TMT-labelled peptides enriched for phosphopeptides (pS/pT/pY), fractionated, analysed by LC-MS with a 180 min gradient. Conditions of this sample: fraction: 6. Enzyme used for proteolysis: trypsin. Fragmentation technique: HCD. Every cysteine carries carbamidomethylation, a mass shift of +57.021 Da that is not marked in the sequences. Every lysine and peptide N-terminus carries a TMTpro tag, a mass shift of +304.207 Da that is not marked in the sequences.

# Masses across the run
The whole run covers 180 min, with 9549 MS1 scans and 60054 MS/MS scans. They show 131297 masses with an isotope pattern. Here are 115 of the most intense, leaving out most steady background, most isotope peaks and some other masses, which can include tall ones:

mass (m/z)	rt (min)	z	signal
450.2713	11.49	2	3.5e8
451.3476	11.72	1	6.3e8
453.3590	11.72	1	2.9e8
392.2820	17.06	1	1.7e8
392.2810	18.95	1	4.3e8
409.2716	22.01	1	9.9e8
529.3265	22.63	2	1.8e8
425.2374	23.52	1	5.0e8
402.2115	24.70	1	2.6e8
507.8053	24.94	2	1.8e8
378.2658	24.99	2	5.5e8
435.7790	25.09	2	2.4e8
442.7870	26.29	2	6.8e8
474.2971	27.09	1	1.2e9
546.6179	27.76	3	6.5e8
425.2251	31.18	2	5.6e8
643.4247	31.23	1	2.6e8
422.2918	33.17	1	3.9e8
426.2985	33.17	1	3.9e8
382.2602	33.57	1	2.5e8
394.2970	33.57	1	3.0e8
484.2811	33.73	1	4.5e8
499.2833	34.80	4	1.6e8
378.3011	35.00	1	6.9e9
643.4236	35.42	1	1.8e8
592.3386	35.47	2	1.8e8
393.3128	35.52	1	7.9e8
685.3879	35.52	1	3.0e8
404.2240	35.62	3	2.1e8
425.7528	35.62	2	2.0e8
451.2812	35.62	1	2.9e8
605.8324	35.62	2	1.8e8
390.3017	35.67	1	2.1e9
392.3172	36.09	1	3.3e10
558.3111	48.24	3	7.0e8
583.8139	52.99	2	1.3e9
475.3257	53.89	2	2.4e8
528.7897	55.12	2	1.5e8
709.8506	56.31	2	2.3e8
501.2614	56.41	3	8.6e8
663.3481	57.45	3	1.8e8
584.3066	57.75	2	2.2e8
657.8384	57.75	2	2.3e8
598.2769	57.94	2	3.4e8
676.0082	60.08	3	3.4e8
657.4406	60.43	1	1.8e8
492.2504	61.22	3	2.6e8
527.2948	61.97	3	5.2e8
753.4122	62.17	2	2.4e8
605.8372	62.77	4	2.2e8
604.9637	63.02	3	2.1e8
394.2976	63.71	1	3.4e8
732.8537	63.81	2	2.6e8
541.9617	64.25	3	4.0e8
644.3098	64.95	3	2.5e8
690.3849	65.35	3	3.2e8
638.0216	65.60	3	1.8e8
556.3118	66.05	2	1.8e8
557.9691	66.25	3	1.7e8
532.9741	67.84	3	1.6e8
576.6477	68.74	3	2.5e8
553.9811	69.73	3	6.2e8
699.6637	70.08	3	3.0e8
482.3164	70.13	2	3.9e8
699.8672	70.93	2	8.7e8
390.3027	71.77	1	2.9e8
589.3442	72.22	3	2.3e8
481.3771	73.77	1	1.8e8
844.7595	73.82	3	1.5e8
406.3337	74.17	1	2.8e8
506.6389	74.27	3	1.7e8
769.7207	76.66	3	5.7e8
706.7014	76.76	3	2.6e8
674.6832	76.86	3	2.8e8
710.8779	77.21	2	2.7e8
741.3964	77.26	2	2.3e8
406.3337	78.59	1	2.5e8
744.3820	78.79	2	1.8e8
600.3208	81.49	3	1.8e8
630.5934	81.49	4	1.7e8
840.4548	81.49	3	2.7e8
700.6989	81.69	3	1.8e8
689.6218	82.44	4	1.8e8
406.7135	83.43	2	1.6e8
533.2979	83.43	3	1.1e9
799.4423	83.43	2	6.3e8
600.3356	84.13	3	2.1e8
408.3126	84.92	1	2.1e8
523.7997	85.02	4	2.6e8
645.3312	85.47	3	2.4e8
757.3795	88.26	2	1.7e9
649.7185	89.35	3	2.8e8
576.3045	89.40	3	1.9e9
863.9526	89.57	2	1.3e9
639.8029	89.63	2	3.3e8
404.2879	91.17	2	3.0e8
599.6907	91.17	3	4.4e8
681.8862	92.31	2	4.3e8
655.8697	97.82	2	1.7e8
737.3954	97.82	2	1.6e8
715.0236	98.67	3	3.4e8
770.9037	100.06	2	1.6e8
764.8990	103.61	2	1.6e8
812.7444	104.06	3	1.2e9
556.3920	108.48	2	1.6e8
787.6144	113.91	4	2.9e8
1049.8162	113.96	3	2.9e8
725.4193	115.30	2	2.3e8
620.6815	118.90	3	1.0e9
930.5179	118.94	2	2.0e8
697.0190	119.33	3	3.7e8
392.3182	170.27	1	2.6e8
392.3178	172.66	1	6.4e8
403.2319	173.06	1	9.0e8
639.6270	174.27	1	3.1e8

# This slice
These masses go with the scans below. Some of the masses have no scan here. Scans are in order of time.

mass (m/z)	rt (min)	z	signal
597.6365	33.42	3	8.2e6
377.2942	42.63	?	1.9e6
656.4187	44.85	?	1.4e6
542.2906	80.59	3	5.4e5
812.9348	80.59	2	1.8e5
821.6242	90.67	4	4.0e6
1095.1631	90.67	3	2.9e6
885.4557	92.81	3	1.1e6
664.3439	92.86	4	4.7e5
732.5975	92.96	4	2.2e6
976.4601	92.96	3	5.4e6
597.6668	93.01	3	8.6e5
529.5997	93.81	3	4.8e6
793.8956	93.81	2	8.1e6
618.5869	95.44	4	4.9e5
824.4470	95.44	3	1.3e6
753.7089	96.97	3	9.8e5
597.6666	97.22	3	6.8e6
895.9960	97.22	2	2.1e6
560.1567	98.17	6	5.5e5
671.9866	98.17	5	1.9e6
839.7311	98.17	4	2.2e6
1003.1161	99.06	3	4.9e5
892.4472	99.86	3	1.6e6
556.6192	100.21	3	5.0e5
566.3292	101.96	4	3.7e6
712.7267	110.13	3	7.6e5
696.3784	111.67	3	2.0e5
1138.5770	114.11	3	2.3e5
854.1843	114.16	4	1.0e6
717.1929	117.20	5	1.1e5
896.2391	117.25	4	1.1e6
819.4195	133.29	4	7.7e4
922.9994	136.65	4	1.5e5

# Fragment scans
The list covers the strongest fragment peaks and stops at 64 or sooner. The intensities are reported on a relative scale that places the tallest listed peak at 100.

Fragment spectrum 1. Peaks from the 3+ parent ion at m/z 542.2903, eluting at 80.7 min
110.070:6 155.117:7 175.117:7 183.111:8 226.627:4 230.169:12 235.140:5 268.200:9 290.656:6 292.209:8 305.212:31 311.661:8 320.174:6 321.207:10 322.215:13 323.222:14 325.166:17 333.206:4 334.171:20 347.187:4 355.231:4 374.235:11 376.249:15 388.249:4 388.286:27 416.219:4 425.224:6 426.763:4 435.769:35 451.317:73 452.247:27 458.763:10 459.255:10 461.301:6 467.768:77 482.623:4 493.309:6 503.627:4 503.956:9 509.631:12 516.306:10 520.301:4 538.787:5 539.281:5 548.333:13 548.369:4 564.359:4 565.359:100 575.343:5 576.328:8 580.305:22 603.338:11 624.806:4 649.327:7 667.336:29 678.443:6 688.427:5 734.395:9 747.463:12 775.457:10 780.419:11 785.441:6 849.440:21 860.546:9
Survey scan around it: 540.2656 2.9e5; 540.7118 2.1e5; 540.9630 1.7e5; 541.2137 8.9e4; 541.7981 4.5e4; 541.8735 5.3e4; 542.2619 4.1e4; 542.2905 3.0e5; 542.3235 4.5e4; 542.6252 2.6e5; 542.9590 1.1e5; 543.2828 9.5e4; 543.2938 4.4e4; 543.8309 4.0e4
Likeliest peptide: M[Oxidation]QSLS[Phospho]LNK (0.99)
Ion assignments: 565.359 y2, 451.317 y1, 305.212 whole tag, 667.336 b3, 452.247 b1, 580.305 b2, 849.440 b5-H3PO4, 548.333 y2-NH3, 747.463 y4-H3PO4, 509.631 parent-H3PO4^3, 374.235 y4-H3PO4^2, 780.419 b4, 603.338 b3-CH4SO, 516.306 b2-CH4SO, 860.546 y5-H3PO4, 649.327 b3-H2O, 678.443 y3

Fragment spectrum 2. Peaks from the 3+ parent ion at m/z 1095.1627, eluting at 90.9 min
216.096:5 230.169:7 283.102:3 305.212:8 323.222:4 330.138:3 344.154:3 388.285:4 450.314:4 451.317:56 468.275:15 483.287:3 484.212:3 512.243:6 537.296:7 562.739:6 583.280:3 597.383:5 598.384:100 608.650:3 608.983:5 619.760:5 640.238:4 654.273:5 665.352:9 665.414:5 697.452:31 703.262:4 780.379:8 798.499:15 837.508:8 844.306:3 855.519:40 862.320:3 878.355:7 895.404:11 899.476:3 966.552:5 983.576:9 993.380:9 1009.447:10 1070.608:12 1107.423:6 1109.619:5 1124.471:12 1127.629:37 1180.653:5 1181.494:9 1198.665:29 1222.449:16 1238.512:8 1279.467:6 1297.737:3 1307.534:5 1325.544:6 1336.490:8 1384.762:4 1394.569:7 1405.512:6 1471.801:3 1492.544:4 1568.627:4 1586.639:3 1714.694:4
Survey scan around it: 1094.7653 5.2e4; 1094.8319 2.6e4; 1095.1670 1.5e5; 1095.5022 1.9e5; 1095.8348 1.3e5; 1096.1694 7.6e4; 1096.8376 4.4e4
Likeliest peptide: YS[Phospho]QDDNDGGSSSSGASSVAGSQGTVFK (0.98)
Ion assignments: 598.384 y2, 451.317 y1, 855.519 y5, 1127.629 y8, 697.452 y3, 1198.665 y9, 1222.449 b7, 468.275 b1, 798.499 y4, 1124.471 b7-H3PO4, 1070.608 y7, 895.404 b5-H3PO4, 1009.447 b6-H3PO4, 983.576 y6, 665.352 b3-H3PO4, 993.380 b5, 1181.494 b8-H3PO4, 305.212 whole tag, 1238.512 b9-H3PO4, 780.379 b4-H3PO4, 1336.490 b9, 837.508 y5-H2O, 878.355 b4, 537.296 b2-H3PO4, 1107.423 b6, 1405.512 b10-H2O, 1279.467 b8, 1325.544 b10-H3PO4, 1109.619 y8-H2O, 1180.653 y9-H2O, 216.096 internal SQ, 966.552 y6-NH3, 1714.694 b15-H3PO4, 1492.544 b11-H2O, 1384.762 y11, 1471.801 y12, 1297.737 y10, 330.138 internal GSQG, 344.154 internal AGSQ, 1586.639 b13-H3PO4, 483.287 y6-H2O^2

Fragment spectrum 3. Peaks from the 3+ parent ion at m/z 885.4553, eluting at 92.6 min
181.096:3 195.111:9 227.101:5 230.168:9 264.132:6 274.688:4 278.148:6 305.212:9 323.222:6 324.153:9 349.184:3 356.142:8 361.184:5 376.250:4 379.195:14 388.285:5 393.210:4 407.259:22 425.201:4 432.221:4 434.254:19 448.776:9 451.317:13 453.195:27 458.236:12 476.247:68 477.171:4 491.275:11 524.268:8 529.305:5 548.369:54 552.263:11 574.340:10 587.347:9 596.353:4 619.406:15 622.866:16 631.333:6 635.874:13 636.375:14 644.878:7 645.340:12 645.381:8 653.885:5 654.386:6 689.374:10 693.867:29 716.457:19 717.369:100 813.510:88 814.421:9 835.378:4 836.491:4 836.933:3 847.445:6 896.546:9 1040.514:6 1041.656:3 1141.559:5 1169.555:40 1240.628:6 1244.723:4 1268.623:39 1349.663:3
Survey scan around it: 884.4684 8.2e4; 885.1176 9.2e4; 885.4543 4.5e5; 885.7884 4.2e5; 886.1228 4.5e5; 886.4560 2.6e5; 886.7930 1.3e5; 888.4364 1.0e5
Likeliest peptide: EGPEPPEEVPPPTT[Phospho]PPAPK (0.98)
Ion assignments: 717.369 b4, 813.510 y5, 548.369 y2, 1169.555 b8, 1268.623 b9, 693.867 y10^2, 453.195 internal EPPE, 407.259 y5^2, 716.457 y4, 434.254 b1, 619.406 y3, 451.317 y1, 645.340 y9^2, 491.275 b2, 552.263 internal PPEEV, 689.374 a4, 896.546 y6-H3PO4, 305.212 whole tag, 195.111 internal PP, 814.421 b5, 448.776 y6-H3PO4^2, 324.153 internal PEP, 356.142 internal PEE, 645.381 y10-H3PO4^2 isotope, 644.878 y10-H3PO4^2, 1040.514 b7, 1240.628 a9, 1141.559 a8, 227.101 internal PE, 393.210 internal PPPT, 596.353 y9-H3PO4^2, 274.688 y2^2, 477.171 internal PPTT[Phospho]

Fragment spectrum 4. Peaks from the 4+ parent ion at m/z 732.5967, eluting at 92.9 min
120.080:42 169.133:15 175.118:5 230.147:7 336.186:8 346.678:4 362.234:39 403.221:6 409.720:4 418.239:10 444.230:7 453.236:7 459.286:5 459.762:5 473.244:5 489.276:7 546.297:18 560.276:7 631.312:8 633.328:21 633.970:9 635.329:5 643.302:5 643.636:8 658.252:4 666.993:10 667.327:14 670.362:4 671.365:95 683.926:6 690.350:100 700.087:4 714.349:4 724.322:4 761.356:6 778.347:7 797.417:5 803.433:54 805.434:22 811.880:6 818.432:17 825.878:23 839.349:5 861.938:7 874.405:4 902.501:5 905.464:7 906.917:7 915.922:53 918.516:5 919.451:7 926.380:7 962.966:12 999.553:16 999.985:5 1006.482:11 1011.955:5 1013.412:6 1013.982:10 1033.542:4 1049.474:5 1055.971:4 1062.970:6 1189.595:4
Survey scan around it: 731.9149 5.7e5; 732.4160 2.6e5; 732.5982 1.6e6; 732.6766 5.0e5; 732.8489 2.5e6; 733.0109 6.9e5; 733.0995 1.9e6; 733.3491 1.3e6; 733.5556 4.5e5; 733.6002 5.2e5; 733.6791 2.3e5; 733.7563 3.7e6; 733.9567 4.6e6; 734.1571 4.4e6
Likeliest peptide: GPPDFSSDEEREPT[Phospho]PVLGSGASVGR (0.98)
Ion assignments: 690.350 y8, 671.365 b4, 803.433 y9, 915.922 b14-H3PO4^2, 120.080 F immonium, 362.234 b1, 825.878 b12^2, 633.328 y7, 546.297 y6, 818.432 b5, 999.553 y11, 962.966 y19-H3PO4^2, 1006.482 y20-H3PO4^2, 1013.982 b16-H3PO4^2, 418.239 y4, 919.451 y18-H3PO4^2, 861.938 y17-H3PO4^2, 489.276 y5, 905.464 b6, 761.356 b11^2, 1062.970 b16^2, 459.286 b2, 175.118 y1, 797.417 y16-H3PO4^2, 902.501 y10, 1011.955 y19^2, 874.405 b13^2

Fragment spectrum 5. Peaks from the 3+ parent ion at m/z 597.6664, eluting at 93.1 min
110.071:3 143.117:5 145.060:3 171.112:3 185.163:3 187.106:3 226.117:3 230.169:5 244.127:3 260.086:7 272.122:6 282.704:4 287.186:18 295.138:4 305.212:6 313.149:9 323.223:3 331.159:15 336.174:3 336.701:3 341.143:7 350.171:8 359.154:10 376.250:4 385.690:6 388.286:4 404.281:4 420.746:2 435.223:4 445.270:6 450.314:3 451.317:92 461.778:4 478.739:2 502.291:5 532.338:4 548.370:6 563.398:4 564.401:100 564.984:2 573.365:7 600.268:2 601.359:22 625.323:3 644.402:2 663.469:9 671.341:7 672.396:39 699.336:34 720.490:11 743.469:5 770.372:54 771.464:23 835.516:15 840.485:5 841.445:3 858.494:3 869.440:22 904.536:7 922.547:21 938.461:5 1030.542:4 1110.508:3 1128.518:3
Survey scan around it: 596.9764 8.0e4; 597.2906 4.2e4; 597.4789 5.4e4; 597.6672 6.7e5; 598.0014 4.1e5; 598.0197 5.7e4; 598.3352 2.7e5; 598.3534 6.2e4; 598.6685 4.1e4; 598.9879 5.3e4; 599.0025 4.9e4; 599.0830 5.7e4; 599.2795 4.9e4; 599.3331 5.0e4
Likeliest peptide: AS[Phospho]GVAVSDGVIK (0.99)
Ion assignments: 564.401 y2, 451.317 y1, 770.372 b5, 672.396 b5-H3PO4, 699.336 b4, 771.464 b6-H3PO4, 601.359 b4-H3PO4, 869.440 b6, 922.547 y6, 835.516 y5, 720.490 y4, 359.154 internal VSDG, 663.469 y3, 260.086 internal SDG, 671.341 a4, 904.536 y6-H2O, 305.212 whole tag, 445.270 b2-H3PO4, 272.122 internal DGV, 143.117 internal VA-CO, 502.291 b3-H3PO4, 938.461 b7-H2O, 376.250 b1, 1030.542 b9-H3PO4, 282.704 y2^2, 461.778 y6^2, 841.445 a6, 858.494 b7-H3PO4, 1128.518 b9, 171.112 internal VA, 1110.508 b9-H2O, 187.106 internal VS, 600.268 b3

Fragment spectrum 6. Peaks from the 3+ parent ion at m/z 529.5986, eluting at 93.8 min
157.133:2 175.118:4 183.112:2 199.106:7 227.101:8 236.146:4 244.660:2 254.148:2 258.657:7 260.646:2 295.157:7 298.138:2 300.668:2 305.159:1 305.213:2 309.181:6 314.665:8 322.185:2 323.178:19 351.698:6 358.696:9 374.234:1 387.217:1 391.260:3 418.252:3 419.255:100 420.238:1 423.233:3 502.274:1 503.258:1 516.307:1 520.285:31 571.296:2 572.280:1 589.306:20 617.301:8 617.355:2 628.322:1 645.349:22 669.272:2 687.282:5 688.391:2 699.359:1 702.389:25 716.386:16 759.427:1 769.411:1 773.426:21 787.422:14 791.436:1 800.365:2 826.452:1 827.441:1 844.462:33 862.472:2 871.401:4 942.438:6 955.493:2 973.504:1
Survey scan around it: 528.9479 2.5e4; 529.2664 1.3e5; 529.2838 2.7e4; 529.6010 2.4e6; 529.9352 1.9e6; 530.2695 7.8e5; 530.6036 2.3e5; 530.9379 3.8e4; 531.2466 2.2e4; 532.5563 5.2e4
Likeliest peptide: NPEAALS[Phospho]PTFR (0.99)
Ion assignments: 419.255 b1, 844.462 y8-H3PO4, 520.285 y4, 702.389 y6-H3PO4, 645.349 b3, 773.426 y7-H3PO4, 589.306 y5-H3PO4, 716.386 b4, 787.422 b5, 227.101 internal PE, 295.157 y5-H3PO4^2, 199.106 internal PT, 351.698 y6-H3PO4^2, 942.438 y8, 687.282 y5, 175.118 y1, 871.401 y7, 423.233 y3, 391.260 a1, 322.185 y2, 669.272 y5-H2O, 298.138 internal PEA, 688.391 a4, 617.355 a3, 305.213 whole tag, 260.646 y4^2, 800.365 y6, 387.217 y7-H3PO4^2, 502.274 y4-H2O, 973.504 y9-H3PO4, 769.411 b5-H2O, 516.307 b2, 503.258 y4-NH3, 759.427 a5, 628.322 b3-NH3, 699.359 b4-NH3, 305.159 y2-NH3

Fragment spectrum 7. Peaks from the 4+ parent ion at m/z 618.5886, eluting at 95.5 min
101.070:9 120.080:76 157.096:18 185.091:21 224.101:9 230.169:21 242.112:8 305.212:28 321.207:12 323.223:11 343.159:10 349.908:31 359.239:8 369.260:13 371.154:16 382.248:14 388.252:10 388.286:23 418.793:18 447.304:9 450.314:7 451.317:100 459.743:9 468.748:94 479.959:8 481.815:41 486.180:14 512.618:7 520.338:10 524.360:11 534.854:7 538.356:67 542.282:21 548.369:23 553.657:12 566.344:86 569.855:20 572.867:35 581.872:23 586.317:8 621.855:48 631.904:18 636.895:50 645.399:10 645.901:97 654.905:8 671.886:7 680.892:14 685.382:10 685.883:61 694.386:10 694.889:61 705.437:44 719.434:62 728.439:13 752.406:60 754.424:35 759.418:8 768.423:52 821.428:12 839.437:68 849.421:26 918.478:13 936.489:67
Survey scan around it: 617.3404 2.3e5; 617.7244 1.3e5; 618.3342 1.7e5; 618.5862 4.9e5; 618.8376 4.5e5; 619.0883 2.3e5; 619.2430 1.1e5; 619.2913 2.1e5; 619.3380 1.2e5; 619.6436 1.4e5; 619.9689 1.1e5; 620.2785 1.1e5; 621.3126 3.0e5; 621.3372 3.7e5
Likeliest peptide: KVGS[Phospho]LSQFPSGEDK (0.98)
Ion assignments: 451.317 y1, 645.901 b7-H3PO4^2, 468.748 y6^2, 566.344 y2, 120.080 F immonium, 839.437 y5, 936.489 y6, 538.356 b5-H3PO4^2, 719.434 b8-H3PO4^2, 685.883 b7-H2O^2, 694.889 b7^2, 752.406 y4, 768.423 b8^2, 621.855 b6-H2O^2, 481.815 b4-H3PO4^2, 305.212 whole tag, 581.872 b6-H3PO4^2, 185.091 internal PS, 542.282 y7^2, 157.096 internal VG, 418.793 b2^2, 371.154 internal PSGE, 486.180 internal PSGED, 918.478 y6-H2O, 369.260 b1^2, 821.428 y5-H2O, 459.743 y6-H2O^2, 447.304 b3^2, 101.070 Q immonium, 224.101 internal PSG-H2O, 759.418 b8-H2O^2, 242.112 internal PSG

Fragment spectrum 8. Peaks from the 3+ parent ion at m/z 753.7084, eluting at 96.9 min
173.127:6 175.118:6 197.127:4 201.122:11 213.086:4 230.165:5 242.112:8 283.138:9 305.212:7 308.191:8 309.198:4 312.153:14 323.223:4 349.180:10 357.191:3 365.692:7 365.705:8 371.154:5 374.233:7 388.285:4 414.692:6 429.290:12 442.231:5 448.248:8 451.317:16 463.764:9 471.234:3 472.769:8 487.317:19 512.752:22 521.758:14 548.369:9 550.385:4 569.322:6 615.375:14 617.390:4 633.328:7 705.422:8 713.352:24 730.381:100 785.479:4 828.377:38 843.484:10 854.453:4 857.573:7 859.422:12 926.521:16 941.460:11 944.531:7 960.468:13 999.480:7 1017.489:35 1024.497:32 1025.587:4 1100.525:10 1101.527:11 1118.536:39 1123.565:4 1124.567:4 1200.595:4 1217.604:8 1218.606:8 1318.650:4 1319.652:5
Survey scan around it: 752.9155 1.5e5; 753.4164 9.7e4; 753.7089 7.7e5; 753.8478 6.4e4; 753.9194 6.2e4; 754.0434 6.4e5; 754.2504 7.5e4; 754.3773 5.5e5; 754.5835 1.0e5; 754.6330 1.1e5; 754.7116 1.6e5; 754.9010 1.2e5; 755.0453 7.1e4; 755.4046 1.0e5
Likeliest peptide: S[Phospho]IQDLTVTGTEPGQVSSR (0.99)
Ion assignments: 730.381 y7, 1118.536 y11, 828.377 b4, 1017.489 y10, 1024.497 b6-H2O, 713.352 b3, 487.317 b2-H3PO4, 615.375 b3-H3PO4, 960.468 y9, 859.422 y8, 201.122 internal TV, 941.460 b5, 1101.527 y11-H2O isotope, 349.180 y3, 843.484 b5-H3PO4, 1100.525 y11-H2O, 283.138 internal PGQ, 1218.606 y12 isotope, 448.248 y4, 1217.604 y12, 944.531 b6-H3PO4, 305.212 whole tag, 999.480 y10-H2O, 633.328 y6, 365.692 y7^2, 175.118 y1, 173.127 internal TV-CO, 1319.652 y13 isotope, 1124.567 b7-H2O isotope, 1318.650 y13, 1123.565 b7-H2O

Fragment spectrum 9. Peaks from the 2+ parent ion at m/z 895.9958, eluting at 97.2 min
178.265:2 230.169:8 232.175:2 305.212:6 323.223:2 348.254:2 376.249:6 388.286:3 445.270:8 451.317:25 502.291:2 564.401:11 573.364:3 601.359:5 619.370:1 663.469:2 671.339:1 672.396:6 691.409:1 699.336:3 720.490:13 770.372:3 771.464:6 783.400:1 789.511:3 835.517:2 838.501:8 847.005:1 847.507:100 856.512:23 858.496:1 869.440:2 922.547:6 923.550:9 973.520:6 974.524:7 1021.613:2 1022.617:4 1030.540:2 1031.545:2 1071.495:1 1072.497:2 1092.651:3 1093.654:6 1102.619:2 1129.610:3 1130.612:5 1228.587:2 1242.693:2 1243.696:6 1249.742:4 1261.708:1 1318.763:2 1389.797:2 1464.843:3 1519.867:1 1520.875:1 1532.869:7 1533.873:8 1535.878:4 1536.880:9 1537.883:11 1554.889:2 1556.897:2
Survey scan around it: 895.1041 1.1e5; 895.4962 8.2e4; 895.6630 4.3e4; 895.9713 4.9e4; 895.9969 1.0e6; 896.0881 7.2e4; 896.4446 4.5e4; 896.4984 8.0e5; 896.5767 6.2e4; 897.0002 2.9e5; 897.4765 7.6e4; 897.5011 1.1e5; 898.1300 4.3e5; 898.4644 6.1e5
The same neutral mass as scan 5, in a different charge state, but 4 min later. Shared peaks include scan 5's b5, b6, y1, y2, y3, y4, y5 and y6.
Likeliest peptide: AS[Phospho]GVAVSDGVIK (0.98)
Ion assignments: 451.317 y1, 720.490 y4, 564.401 y2, 445.270 b2-H3PO4, 672.396 b5-H3PO4, 922.547 y6, 376.249 b1, 305.212 whole tag, 771.464 b6-H3PO4, 973.520 b8-H3PO4, 601.359 b4-H3PO4, 1129.610 b10-H3PO4, 699.336 b4, 1092.651 y8, 770.372 b5, 1021.613 y7, 348.254 a1, 1242.693 b11-H3PO4, 502.291 b3-H3PO4, 869.440 b6, 835.517 y5, 1031.545 b9-H3PO4 isotope, 1072.497 b8 isotope, 663.469 y3, 1030.540 b9-H3PO4, 858.496 b7-H3PO4, 671.339 a4, 1071.495 b8, 847.005 parent-H3PO4^2

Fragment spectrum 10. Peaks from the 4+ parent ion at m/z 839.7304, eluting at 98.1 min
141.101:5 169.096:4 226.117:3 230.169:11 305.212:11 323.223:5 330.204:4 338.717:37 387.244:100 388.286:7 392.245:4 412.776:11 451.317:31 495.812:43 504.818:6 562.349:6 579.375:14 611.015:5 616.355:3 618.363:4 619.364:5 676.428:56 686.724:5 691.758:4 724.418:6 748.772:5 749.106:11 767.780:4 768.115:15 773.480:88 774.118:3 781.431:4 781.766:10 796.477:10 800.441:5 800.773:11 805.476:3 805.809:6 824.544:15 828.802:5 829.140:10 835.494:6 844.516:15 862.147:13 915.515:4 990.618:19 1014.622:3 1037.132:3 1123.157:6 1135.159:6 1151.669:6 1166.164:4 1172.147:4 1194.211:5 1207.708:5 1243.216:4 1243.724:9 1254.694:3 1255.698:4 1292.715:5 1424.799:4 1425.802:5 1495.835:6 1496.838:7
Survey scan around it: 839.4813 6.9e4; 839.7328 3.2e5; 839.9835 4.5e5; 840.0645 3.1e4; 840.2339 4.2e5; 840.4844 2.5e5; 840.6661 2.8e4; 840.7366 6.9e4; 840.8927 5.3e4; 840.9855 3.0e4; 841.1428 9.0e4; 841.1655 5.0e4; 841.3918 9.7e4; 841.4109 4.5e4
Likeliest peptide: SKPS[Phospho]PPKDQVLGDGIAPPQK (0.98)
Ion assignments: 387.244 y4^2, 773.480 y4, 676.428 y3, 495.812 b4-H3PO4^2, 338.717 y3^2, 451.317 y1, 990.618 b4-H3PO4, 824.544 b2, 844.516 y5, 579.375 y2, 412.776 b2^2, 305.212 whole tag, 800.773 b14^3 isotope, 781.766 b13^3 isotope, 1243.724 b16-H3PO4^2 isotope, 724.418 y15^3, 562.349 y2-NH3, 1207.708 b15-H3PO4^2, 141.101 internal AP-CO, 800.441 b14^3, 1243.216 b16-H3PO4^2, 169.096 internal AP, 915.515 b8^2, 330.204 y3-NH3^2, 781.431 b13^3, 392.245 b1, 226.117 internal PQ, 1014.622 y7

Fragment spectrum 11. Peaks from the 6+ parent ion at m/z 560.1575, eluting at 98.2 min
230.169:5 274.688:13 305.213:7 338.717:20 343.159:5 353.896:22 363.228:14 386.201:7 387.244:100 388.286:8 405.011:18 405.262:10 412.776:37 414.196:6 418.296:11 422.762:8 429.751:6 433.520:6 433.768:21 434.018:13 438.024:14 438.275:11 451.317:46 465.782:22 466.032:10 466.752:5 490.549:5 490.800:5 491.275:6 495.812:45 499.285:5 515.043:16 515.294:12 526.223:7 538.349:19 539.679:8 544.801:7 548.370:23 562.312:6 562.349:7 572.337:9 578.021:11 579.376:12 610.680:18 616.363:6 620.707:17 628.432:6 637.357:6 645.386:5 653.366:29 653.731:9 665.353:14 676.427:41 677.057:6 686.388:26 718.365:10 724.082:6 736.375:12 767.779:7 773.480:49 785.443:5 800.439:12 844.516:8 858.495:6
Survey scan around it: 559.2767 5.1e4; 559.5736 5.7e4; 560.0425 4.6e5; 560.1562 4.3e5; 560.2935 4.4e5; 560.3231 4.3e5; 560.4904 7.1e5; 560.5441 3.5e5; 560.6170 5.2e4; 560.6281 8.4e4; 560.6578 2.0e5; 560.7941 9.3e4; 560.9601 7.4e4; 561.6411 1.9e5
The same neutral mass as scan 10, in a different charge state and at about the same time. Shared peaks include scan 10's b14^3, y1, y2, y3, y3^2, y4, y4^2 and y5.
Likeliest peptide: SKPS[Phospho]PPKDQVLGDGIAPPQK (0.95)
Ion assignments: 387.244 y4^2, 773.480 y4, 451.317 y1, 495.812 b4-H3PO4^2, 676.427 y3, 412.776 b2^2, 653.366 b9^3, 686.388 b10^3, 338.717 y3^2, 610.680 b8^3, 579.376 y2, 800.439 b14^3, 572.337 b7^3, 422.762 y5^2, 844.516 y5, 305.213 whole tag, 544.801 b4^2, 562.349 y2-NH3, 724.082 b11^3, 645.386 internal PKD, 343.159 internal DQV

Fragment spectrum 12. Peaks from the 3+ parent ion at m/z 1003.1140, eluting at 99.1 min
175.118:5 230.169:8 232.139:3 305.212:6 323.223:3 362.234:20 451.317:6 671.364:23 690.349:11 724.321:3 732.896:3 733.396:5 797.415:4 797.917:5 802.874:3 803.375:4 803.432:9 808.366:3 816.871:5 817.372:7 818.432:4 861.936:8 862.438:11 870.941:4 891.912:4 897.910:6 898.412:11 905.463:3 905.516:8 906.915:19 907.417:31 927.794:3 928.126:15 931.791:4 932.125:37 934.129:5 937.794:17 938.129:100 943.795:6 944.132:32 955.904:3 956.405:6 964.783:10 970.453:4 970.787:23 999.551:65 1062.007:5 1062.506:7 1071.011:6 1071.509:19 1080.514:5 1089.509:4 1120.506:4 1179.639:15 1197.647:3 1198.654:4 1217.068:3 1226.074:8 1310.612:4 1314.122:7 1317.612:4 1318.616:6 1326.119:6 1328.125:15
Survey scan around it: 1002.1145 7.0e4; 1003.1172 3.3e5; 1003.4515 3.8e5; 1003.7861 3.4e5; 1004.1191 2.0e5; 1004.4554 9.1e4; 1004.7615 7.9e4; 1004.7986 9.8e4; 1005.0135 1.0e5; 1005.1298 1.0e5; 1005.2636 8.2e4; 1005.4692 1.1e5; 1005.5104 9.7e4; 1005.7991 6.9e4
Likeliest peptide: unassigned

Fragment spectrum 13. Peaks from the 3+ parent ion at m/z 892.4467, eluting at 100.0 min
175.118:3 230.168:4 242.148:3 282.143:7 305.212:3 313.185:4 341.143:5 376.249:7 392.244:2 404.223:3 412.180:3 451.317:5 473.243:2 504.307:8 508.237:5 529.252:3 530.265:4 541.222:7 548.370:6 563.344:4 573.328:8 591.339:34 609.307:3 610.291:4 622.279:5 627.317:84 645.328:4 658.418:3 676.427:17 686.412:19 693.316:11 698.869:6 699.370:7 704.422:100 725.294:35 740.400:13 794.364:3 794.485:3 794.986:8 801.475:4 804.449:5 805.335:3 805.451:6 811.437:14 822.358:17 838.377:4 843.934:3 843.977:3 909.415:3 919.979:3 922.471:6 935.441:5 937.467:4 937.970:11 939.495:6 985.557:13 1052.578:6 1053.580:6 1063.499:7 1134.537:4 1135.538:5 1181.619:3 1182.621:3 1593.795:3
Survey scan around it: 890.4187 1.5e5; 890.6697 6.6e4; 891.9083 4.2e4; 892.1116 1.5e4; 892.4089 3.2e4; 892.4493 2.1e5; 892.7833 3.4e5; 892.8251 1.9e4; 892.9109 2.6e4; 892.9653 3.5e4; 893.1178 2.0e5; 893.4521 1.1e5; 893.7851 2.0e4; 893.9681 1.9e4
Likeliest peptide: AQSLPPSPENAELQAIPGS[Phospho]QTR (0.95)
Ion assignments: 704.422 b4, 627.317 y6-H3PO4, 725.294 y6, 591.339 b3, 686.412 b4-H2O, 676.427 a4, 811.437 y8-H3PO4, 740.400 y7-H3PO4, 985.557 b7, 573.328 b3-H2O, 504.307 b2, 282.143 internal PPS, 376.249 b1, 541.222 internal PENAE, 939.495 y9-H3PO4, 1053.580 y10-H3PO4 isotope, 1052.578 y10-H3PO4, 508.237 internal PPSPE, 622.279 internal PPSPEN, 341.143 internal PEN, 937.467 y18-H3PO4^2, 838.377 y7, 313.185 internal LQA, 801.475 b5, 530.265 y5-H3PO4, 563.344 a3, 404.223 y3, 1182.621 y11-H3PO4 isotope, 909.415 y8, 242.148 internal LQ, 175.118 y1, 1181.619 y11-H3PO4, 412.180 internal PENA, 305.212 whole tag, 473.243 y4-H3PO4

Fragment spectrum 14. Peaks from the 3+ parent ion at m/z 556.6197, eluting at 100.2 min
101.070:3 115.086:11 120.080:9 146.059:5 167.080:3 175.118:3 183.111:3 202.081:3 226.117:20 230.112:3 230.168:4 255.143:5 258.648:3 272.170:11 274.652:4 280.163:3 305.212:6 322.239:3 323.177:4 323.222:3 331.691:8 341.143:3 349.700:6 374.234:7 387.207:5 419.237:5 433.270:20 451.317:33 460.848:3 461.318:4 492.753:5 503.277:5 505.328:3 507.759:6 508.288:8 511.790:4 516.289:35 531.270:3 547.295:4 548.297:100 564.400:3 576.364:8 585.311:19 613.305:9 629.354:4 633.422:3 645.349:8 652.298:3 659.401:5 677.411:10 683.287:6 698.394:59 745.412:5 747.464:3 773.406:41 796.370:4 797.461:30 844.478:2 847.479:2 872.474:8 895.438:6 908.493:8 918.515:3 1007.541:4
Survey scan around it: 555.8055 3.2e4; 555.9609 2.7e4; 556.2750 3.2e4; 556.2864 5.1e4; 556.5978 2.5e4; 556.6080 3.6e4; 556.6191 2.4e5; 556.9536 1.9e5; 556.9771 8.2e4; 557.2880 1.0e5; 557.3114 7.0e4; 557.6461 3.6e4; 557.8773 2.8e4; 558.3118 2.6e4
Likeliest peptide: QDPQVLS[Phospho]PFPR (0.99)
Ion assignments: 548.297 b2, 698.394 y6-H3PO4, 773.406 b4, 516.289 y4, 797.461 y7-H3PO4, 226.117 internal PQ, 433.270 b1, 585.311 y5-H3PO4, 272.170 y2, 120.080 F immonium, 872.474 b5, 645.349 b3, 895.438 y7, 683.287 y5, 349.700 y6-H3PO4^2, 305.212 whole tag, 255.143 y2-NH3, 745.412 a4, 419.237 y3, 796.370 y6, 511.790 y9-H3PO4^2, 175.118 y1, 258.648 y4^2, 341.143 internal DPQ, 531.270 b2-NH3, 101.070 Q immonium, 844.478 a5

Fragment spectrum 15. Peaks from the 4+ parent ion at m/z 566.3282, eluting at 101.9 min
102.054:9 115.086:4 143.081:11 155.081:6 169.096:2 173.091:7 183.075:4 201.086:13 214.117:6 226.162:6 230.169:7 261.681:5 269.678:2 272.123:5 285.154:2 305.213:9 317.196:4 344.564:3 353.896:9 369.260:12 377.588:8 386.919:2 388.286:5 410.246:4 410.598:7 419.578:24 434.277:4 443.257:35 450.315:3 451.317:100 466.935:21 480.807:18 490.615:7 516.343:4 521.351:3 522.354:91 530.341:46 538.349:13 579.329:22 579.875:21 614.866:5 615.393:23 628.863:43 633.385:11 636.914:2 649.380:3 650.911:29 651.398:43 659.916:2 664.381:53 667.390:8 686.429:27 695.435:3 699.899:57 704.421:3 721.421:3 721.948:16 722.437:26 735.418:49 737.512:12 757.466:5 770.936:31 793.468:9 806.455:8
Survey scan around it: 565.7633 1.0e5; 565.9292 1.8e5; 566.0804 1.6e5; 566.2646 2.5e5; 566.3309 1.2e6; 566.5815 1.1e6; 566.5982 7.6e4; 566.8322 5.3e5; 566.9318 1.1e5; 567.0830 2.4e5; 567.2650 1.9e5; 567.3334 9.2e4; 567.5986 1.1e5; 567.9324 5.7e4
Likeliest peptide: KPGS[Phospho]VVAAAAAEAK (0.95)
Ion assignments: 451.317 y1, 522.354 y2, 699.899 b8^2, 664.381 b7^2, 735.418 b9^2, 530.341 b5-H3PO4^2, 651.398 y3, 628.863 b6^2, 770.936 b10^2, 650.911 b8-H3PO4^2, 686.429 b9-H3PO4^2, 722.437 y4, 615.393 b7-H3PO4^2, 579.329 b5^2, 579.875 b6-H3PO4^2, 480.807 b4-H3PO4^2, 721.948 b10-H3PO4^2, 201.086 internal AE, 369.260 b1^2, 737.512 b1, 633.385 y3-H2O, 143.081 internal AA, 102.054 E immonium, 305.213 whole tag, 793.468 y5, 806.455 b11^2, 173.091 internal AE-CO, 214.117 internal AAA, 226.162 y1^2, 155.081 internal PG, 757.466 b11-H3PO4^2, 272.123 internal AAE, 261.681 y2^2, 317.196 y3-H2O^2, 115.086 internal AA-CO, 183.075 internal AE-H2O, 704.421 y4-H2O, 285.154 internal AAAA

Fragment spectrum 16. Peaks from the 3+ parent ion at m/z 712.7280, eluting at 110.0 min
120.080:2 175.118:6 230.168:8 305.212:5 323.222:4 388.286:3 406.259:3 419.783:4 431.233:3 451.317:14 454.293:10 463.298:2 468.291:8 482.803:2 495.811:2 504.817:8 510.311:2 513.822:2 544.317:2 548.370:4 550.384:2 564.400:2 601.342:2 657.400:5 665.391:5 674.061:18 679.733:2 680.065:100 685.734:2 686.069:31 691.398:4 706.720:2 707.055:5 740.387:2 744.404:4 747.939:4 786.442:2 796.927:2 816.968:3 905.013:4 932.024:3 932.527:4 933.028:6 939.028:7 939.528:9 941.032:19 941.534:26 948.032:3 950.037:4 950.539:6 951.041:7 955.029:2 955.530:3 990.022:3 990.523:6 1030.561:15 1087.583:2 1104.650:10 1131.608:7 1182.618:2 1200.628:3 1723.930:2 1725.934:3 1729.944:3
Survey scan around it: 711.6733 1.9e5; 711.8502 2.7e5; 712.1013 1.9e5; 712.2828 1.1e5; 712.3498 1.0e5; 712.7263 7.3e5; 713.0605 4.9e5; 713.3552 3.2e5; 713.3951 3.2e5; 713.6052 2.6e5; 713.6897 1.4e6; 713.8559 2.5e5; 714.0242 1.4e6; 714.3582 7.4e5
Likeliest peptide: TKS[Phospho]TPFELIQQR (0.90); TKST[Phospho]PFELIQQR (0.10)
Ion assignments (top candidate): 680.065 parent-H3PO4^3, 1030.561 y8, 454.293 b3-H3PO4^2, 504.817 b4-H3PO4^2, 1131.608 y9, 175.118 y1, 707.055 parent-NH3^3, 305.212 whole tag, 657.400 y5, 691.398 b7-H3PO4^2, 747.939 b8-H3PO4^2, 419.783 b2^2, 431.233 y3, 1200.628 y10-H3PO4, 406.259 b1, 816.968 y11-H3PO4^2, 786.442 y6, 706.720 parent-H2O^3, 740.387 b7^2, 544.317 y4, 120.080 F immonium, 796.927 b8^2

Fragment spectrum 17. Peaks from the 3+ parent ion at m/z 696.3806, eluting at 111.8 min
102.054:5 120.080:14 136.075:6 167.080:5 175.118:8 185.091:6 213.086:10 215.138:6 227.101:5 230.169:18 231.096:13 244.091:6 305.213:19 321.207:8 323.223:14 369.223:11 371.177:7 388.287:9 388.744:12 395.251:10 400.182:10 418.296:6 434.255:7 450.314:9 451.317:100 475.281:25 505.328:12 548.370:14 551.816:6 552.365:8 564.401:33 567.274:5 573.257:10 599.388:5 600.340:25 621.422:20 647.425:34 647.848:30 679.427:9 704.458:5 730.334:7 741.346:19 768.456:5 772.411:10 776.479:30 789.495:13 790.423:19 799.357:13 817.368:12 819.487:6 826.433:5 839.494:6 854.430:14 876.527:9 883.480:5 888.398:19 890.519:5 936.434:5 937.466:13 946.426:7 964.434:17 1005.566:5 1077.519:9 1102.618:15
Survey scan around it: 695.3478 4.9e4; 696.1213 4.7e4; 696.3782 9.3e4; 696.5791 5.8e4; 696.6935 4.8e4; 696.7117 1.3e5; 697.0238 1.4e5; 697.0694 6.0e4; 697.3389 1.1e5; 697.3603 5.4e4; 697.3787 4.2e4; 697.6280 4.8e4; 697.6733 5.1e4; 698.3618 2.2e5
Likeliest peptide: ST[Phospho]PAITLENPDIK (0.85); S[Phospho]TPAITLENPDIK (0.15)
Ion assignments (top candidate): 451.317 y1, 564.401 y2, 776.479 y4, 475.281 b2-H3PO4, 305.213 whole tag, 741.346 b4, 854.430 b5, 937.466 b6-H2O, 388.744 y4^2, 573.257 b2, 679.427 y3, 102.054 E immonium, 826.433 a5, 890.519 y5

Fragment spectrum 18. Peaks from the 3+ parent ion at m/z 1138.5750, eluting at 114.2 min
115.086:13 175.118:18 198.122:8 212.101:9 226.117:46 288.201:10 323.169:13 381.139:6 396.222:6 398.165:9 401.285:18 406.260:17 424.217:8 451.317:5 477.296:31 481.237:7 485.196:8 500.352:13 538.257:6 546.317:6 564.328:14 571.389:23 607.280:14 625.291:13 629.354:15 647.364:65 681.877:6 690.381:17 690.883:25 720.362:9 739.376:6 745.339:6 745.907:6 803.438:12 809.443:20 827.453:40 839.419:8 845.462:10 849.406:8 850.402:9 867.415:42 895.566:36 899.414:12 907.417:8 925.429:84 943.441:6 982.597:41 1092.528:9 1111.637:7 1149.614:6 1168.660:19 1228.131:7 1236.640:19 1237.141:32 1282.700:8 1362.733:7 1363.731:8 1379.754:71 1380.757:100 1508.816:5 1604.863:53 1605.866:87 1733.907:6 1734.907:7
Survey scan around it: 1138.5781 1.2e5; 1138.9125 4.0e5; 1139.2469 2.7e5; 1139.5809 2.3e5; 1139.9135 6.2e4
Likeliest peptide: TAST[Phospho]PTPPQTGGSLEPQPNGESPQVAVIIR (0.95)
Ion assignments: 1380.757 y13 isotope, 1605.866 y15 isotope, 925.429 b6-H2O, 1379.754 y13, 647.364 b4-H3PO4, 1604.863 y15, 226.117 internal PQ, 982.597 y9, 895.566 y8, 477.296 b2, 690.883 y13^2 isotope, 571.389 y5, 1168.660 y11, 175.118 y1, 401.285 y3, 690.381 y13^2, 406.260 b1, 564.328 b3, 500.352 y4, 323.169 internal PPQ, 845.462 b6-H3PO4, 288.201 y2, 212.101 internal PN, 398.165 internal PNGE, 198.122 internal PQ-CO, 1363.731 y13-NH3 isotope, 424.217 internal TPPQ, 485.196 internal PNGES, 1282.700 y12, 1362.733 y13-NH3, 1111.637 y10, 1734.907 y16 isotope, 481.237 internal PPQTG, 396.222 internal PQVA, 546.317 b3-H2O, 1733.907 y16, 745.339 b4, 943.441 b6, 538.257 internal PPQTGG

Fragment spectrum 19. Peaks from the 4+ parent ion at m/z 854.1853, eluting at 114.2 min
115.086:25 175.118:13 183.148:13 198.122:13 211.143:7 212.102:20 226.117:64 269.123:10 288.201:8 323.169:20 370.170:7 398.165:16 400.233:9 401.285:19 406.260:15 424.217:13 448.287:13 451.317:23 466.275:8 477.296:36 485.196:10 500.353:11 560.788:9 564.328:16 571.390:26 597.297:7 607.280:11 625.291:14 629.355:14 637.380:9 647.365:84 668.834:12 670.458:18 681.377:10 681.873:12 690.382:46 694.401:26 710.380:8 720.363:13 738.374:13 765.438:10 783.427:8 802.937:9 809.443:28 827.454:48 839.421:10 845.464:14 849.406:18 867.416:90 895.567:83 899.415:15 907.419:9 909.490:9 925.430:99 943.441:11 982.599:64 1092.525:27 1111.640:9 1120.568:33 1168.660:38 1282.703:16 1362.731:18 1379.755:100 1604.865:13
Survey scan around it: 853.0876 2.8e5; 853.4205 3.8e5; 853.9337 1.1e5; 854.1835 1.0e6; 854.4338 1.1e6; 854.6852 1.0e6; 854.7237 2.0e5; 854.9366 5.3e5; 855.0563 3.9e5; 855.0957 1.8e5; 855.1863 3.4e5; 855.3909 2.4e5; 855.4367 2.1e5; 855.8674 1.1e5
Same neutral mass as scan 18, in a different charge state and at about the same time. The peaks in common include that scan's y8, y9, y10, y11, y12, y13, y13^2 and y15.
Likeliest peptide: TAST[Phospho]PTPPQTGGSLEPQPNGESPQVAVIIR (0.95)
Ion assignments: 1379.755 y13, 925.430 b6-H2O, 647.365 b4-H3PO4, 895.567 y8, 982.599 y9, 226.117 internal PQ, 690.382 y13^2, 1168.660 y11, 477.296 b2, 571.390 y5, 323.169 internal PPQ, 212.102 internal PN, 401.285 y3, 1362.731 y13-NH3, 670.458 y6, 1282.703 y12, 564.328 b3, 398.165 internal PNGE, 406.260 b1, 845.464 b6-H3PO4, 175.118 y1, 1604.865 y15, 448.287 y8^2, 198.122 internal PQ-CO, 424.217 internal TPPQ, 681.873 y13-NH3^2, 500.353 y4, 943.441 b6, 681.377 y13-H2O^2, 485.196 internal PNGES, 269.123 internal PNG, 1111.640 y10, 802.937 y15^2, 288.201 y2

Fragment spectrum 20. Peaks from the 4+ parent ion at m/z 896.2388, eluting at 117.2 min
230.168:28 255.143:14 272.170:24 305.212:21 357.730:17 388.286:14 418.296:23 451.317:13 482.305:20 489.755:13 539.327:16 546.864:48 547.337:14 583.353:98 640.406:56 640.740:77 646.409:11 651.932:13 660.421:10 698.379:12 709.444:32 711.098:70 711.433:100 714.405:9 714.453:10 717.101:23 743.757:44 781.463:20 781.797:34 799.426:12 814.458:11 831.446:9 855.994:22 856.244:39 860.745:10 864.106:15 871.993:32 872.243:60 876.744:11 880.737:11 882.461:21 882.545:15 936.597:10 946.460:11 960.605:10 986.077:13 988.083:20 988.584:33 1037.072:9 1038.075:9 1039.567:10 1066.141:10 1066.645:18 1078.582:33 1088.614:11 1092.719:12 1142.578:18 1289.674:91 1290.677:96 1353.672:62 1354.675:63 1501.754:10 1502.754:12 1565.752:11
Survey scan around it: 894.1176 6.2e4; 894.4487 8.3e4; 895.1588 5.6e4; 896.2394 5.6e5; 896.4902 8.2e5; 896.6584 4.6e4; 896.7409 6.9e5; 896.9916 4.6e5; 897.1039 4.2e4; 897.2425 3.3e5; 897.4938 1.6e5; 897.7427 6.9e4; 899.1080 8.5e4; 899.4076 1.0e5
Likeliest peptide: LELKPIDKS[Phospho]PDPNPVM[Oxidation]TDTPIPR (0.98)
Ion assignments: 583.353 y5, 1290.677 y12-CH4SO isotope, 1289.674 y12-CH4SO, 1354.675 y12 isotope, 1353.672 y12, 546.864 b4^2, 743.757 b11^3, 1078.582 y10-CH4SO, 709.444 b7^2, 272.170 y2, 418.296 b1, 882.461 y8-CH4SO, 305.212 whole tag, 482.305 y4, 1142.578 y10, 1066.645 b11-H3PO4^2 isotope, 547.337 b2, 255.143 y2-NH3, 651.932 b6^2, 799.426 y7, 1092.719 b4, 1502.754 y14-CH4SO isotope, 698.379 y6, 1565.752 y14, 946.460 y8, 1066.141 b11-H3PO4^2, 660.421 b3, 1501.754 y14-CH4SO

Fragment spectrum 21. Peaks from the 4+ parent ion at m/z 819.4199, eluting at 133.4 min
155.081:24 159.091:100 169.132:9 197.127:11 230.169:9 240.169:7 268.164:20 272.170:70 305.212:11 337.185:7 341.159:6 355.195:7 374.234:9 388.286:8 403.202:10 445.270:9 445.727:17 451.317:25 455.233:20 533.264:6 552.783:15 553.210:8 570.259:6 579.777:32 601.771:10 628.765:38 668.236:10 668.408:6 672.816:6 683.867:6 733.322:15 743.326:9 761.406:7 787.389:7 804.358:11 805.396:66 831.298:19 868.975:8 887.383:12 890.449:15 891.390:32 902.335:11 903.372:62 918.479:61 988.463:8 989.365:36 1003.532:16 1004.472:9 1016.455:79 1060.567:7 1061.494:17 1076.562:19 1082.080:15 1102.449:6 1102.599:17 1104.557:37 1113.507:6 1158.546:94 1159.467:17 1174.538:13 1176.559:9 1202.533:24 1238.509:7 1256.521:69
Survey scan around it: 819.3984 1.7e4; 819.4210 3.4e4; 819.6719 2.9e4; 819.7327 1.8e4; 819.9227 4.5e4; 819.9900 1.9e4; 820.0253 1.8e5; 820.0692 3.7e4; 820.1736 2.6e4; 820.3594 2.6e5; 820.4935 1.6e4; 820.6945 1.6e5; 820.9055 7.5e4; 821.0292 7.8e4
Likeliest peptide: S[Phospho]AAEEQLPSELSLVAGDVEKPSSSR (0.45)
Ion assignments: 305.212 whole tag, 445.270 b2-H3PO4, 743.326 b4, 533.264 y5, 683.867 y23^4, 1113.507 b7

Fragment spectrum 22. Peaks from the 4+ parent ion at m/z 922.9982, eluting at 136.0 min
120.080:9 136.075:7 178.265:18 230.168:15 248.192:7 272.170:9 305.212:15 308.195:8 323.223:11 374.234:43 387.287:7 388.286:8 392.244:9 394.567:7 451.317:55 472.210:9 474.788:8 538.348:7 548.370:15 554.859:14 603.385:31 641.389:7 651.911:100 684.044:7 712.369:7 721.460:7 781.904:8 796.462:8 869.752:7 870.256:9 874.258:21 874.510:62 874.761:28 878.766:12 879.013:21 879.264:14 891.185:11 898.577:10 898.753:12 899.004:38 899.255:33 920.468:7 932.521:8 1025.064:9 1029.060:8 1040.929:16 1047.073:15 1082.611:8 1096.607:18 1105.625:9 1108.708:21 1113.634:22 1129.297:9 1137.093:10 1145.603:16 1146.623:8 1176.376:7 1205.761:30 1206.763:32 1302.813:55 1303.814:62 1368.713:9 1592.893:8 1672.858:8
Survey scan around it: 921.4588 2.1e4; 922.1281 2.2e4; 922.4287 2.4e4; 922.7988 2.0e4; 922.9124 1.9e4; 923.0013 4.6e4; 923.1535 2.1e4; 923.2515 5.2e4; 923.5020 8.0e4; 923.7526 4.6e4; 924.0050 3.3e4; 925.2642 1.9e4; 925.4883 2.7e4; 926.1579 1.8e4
Likeliest peptide: S[Phospho]PGLLS[Phospho]PTFRPGIPSSQTVPPPLPKPPR (0.80)
Ion assignments: 651.911 y9^2, 1303.814 y9 isotope, 1302.813 y9, 1206.763 y8 isotope, 603.385 y8^2, 1205.761 y8, 1108.708 y7, 305.212 whole tag, 554.859 y7^2, 898.577 y5, 472.210 b1, 272.170 y2, 120.080 F immonium, 308.195 internal PPL, 641.389 b4-H3PO4

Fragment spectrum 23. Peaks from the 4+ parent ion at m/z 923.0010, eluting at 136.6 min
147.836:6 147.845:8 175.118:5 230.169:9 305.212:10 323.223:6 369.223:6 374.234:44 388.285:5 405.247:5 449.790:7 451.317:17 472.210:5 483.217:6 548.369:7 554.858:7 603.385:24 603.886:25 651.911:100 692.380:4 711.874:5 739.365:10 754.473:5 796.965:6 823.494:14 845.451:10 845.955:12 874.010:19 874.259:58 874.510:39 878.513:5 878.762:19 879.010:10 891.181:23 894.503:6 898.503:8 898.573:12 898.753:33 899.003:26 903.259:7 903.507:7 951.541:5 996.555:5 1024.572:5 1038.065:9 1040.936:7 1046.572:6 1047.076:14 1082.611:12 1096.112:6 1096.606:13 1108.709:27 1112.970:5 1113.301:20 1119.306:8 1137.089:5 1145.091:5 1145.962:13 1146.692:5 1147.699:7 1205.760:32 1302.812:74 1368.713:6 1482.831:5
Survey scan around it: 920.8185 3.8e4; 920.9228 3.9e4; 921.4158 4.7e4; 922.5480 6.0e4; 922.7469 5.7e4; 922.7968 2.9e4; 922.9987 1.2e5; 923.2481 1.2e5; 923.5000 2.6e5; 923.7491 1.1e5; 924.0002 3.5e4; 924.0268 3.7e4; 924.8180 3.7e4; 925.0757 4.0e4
Likeliest peptide: S[Phospho]PGLLS[Phospho]PTFRPGIPSSQTVPPPLPKPPR (0.85)
Ion assignments: 651.911 y9^2, 1302.812 y9, 1205.760 y8, 1108.709 y7, 603.886 y8^2 isotope, 603.385 y8^2, 845.955 b13-H3PO4^2 isotope, 898.573 y5, 739.365 b4, 845.451 b13-H3PO4^2, 305.212 whole tag, 898.503 parent-H3PO4^4, 449.790 y5^2, 554.858 y7^2, 369.223 y3, 405.247 internal PPPL, 1145.091 b19-H3PO4^2, 711.874 b10-H3PO4^2, 175.118 y1, 754.473 b5-H3PO4, 472.210 b1

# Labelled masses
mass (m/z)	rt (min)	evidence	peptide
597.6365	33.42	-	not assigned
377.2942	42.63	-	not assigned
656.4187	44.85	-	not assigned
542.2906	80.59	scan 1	M[Oxidation]QSLS[Phospho]LNK
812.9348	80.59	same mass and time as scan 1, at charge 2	M[Oxidation]QSLS[Phospho]LNK
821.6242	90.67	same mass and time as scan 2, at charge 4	YS[Phospho]QDDNDGGSSSSGASSVAGSQGTVFK
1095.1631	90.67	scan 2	YS[Phospho]QDDNDGGSSSSGASSVAGSQGTVFK
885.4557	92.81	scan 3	EGPEPPEEVPPPTT[Phospho]PPAPK
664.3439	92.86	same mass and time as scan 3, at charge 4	EGPEPPEEVPPPTT[Phospho]PPAPK
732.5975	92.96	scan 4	GPPDFSSDEEREPT[Phospho]PVLGSGASVGR
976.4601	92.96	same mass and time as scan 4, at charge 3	GPPDFSSDEEREPT[Phospho]PVLGSGASVGR
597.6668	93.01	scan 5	AS[Phospho]GVAVSDGVIK
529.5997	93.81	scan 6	NPEAALS[Phospho]PTFR
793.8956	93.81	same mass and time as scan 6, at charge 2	NPEAALS[Phospho]PTFR
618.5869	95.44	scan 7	KVGS[Phospho]LSQFPSGEDK
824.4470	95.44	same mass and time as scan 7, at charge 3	KVGS[Phospho]LSQFPSGEDK
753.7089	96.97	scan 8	S[Phospho]IQDLTVTGTEPGQVSSR
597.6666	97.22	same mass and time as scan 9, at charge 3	AS[Phospho]GVAVSDGVIK
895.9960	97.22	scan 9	AS[Phospho]GVAVSDGVIK
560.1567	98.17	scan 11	SKPS[Phospho]PPKDQVLGDGIAPPQK
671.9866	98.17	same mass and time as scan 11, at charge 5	SKPS[Phospho]PPKDQVLGDGIAPPQK
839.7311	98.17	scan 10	SKPS[Phospho]PPKDQVLGDGIAPPQK
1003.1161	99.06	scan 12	not assigned
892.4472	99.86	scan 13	AQSLPPSPENAELQAIPGS[Phospho]QTR
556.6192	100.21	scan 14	QDPQVLS[Phospho]PFPR
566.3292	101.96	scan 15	KPGS[Phospho]VVAAAAAEAK
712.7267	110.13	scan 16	TKS[Phospho]TPFELIQQR (site uncertain)
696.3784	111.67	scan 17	ST[Phospho]PAITLENPDIK (site uncertain)
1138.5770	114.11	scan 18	TAST[Phospho]PTPPQTGGSLEPQPNGESPQVAVIIR
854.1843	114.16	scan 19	TAST[Phospho]PTPPQTGGSLEPQPNGESPQVAVIIR
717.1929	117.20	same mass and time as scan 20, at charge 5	LELKPIDKS[Phospho]PDPNPVM[Oxidation]TDTPIPR
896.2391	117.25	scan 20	LELKPIDKS[Phospho]PDPNPVM[Oxidation]TDTPIPR
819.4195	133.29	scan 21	S[Phospho]AAEEQLPSELSLVAGDVEKPSSSR (only a guess)
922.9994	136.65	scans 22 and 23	S[Phospho]PGLLS[Phospho]PTFRPGIPSSQTVPPPLPKPPR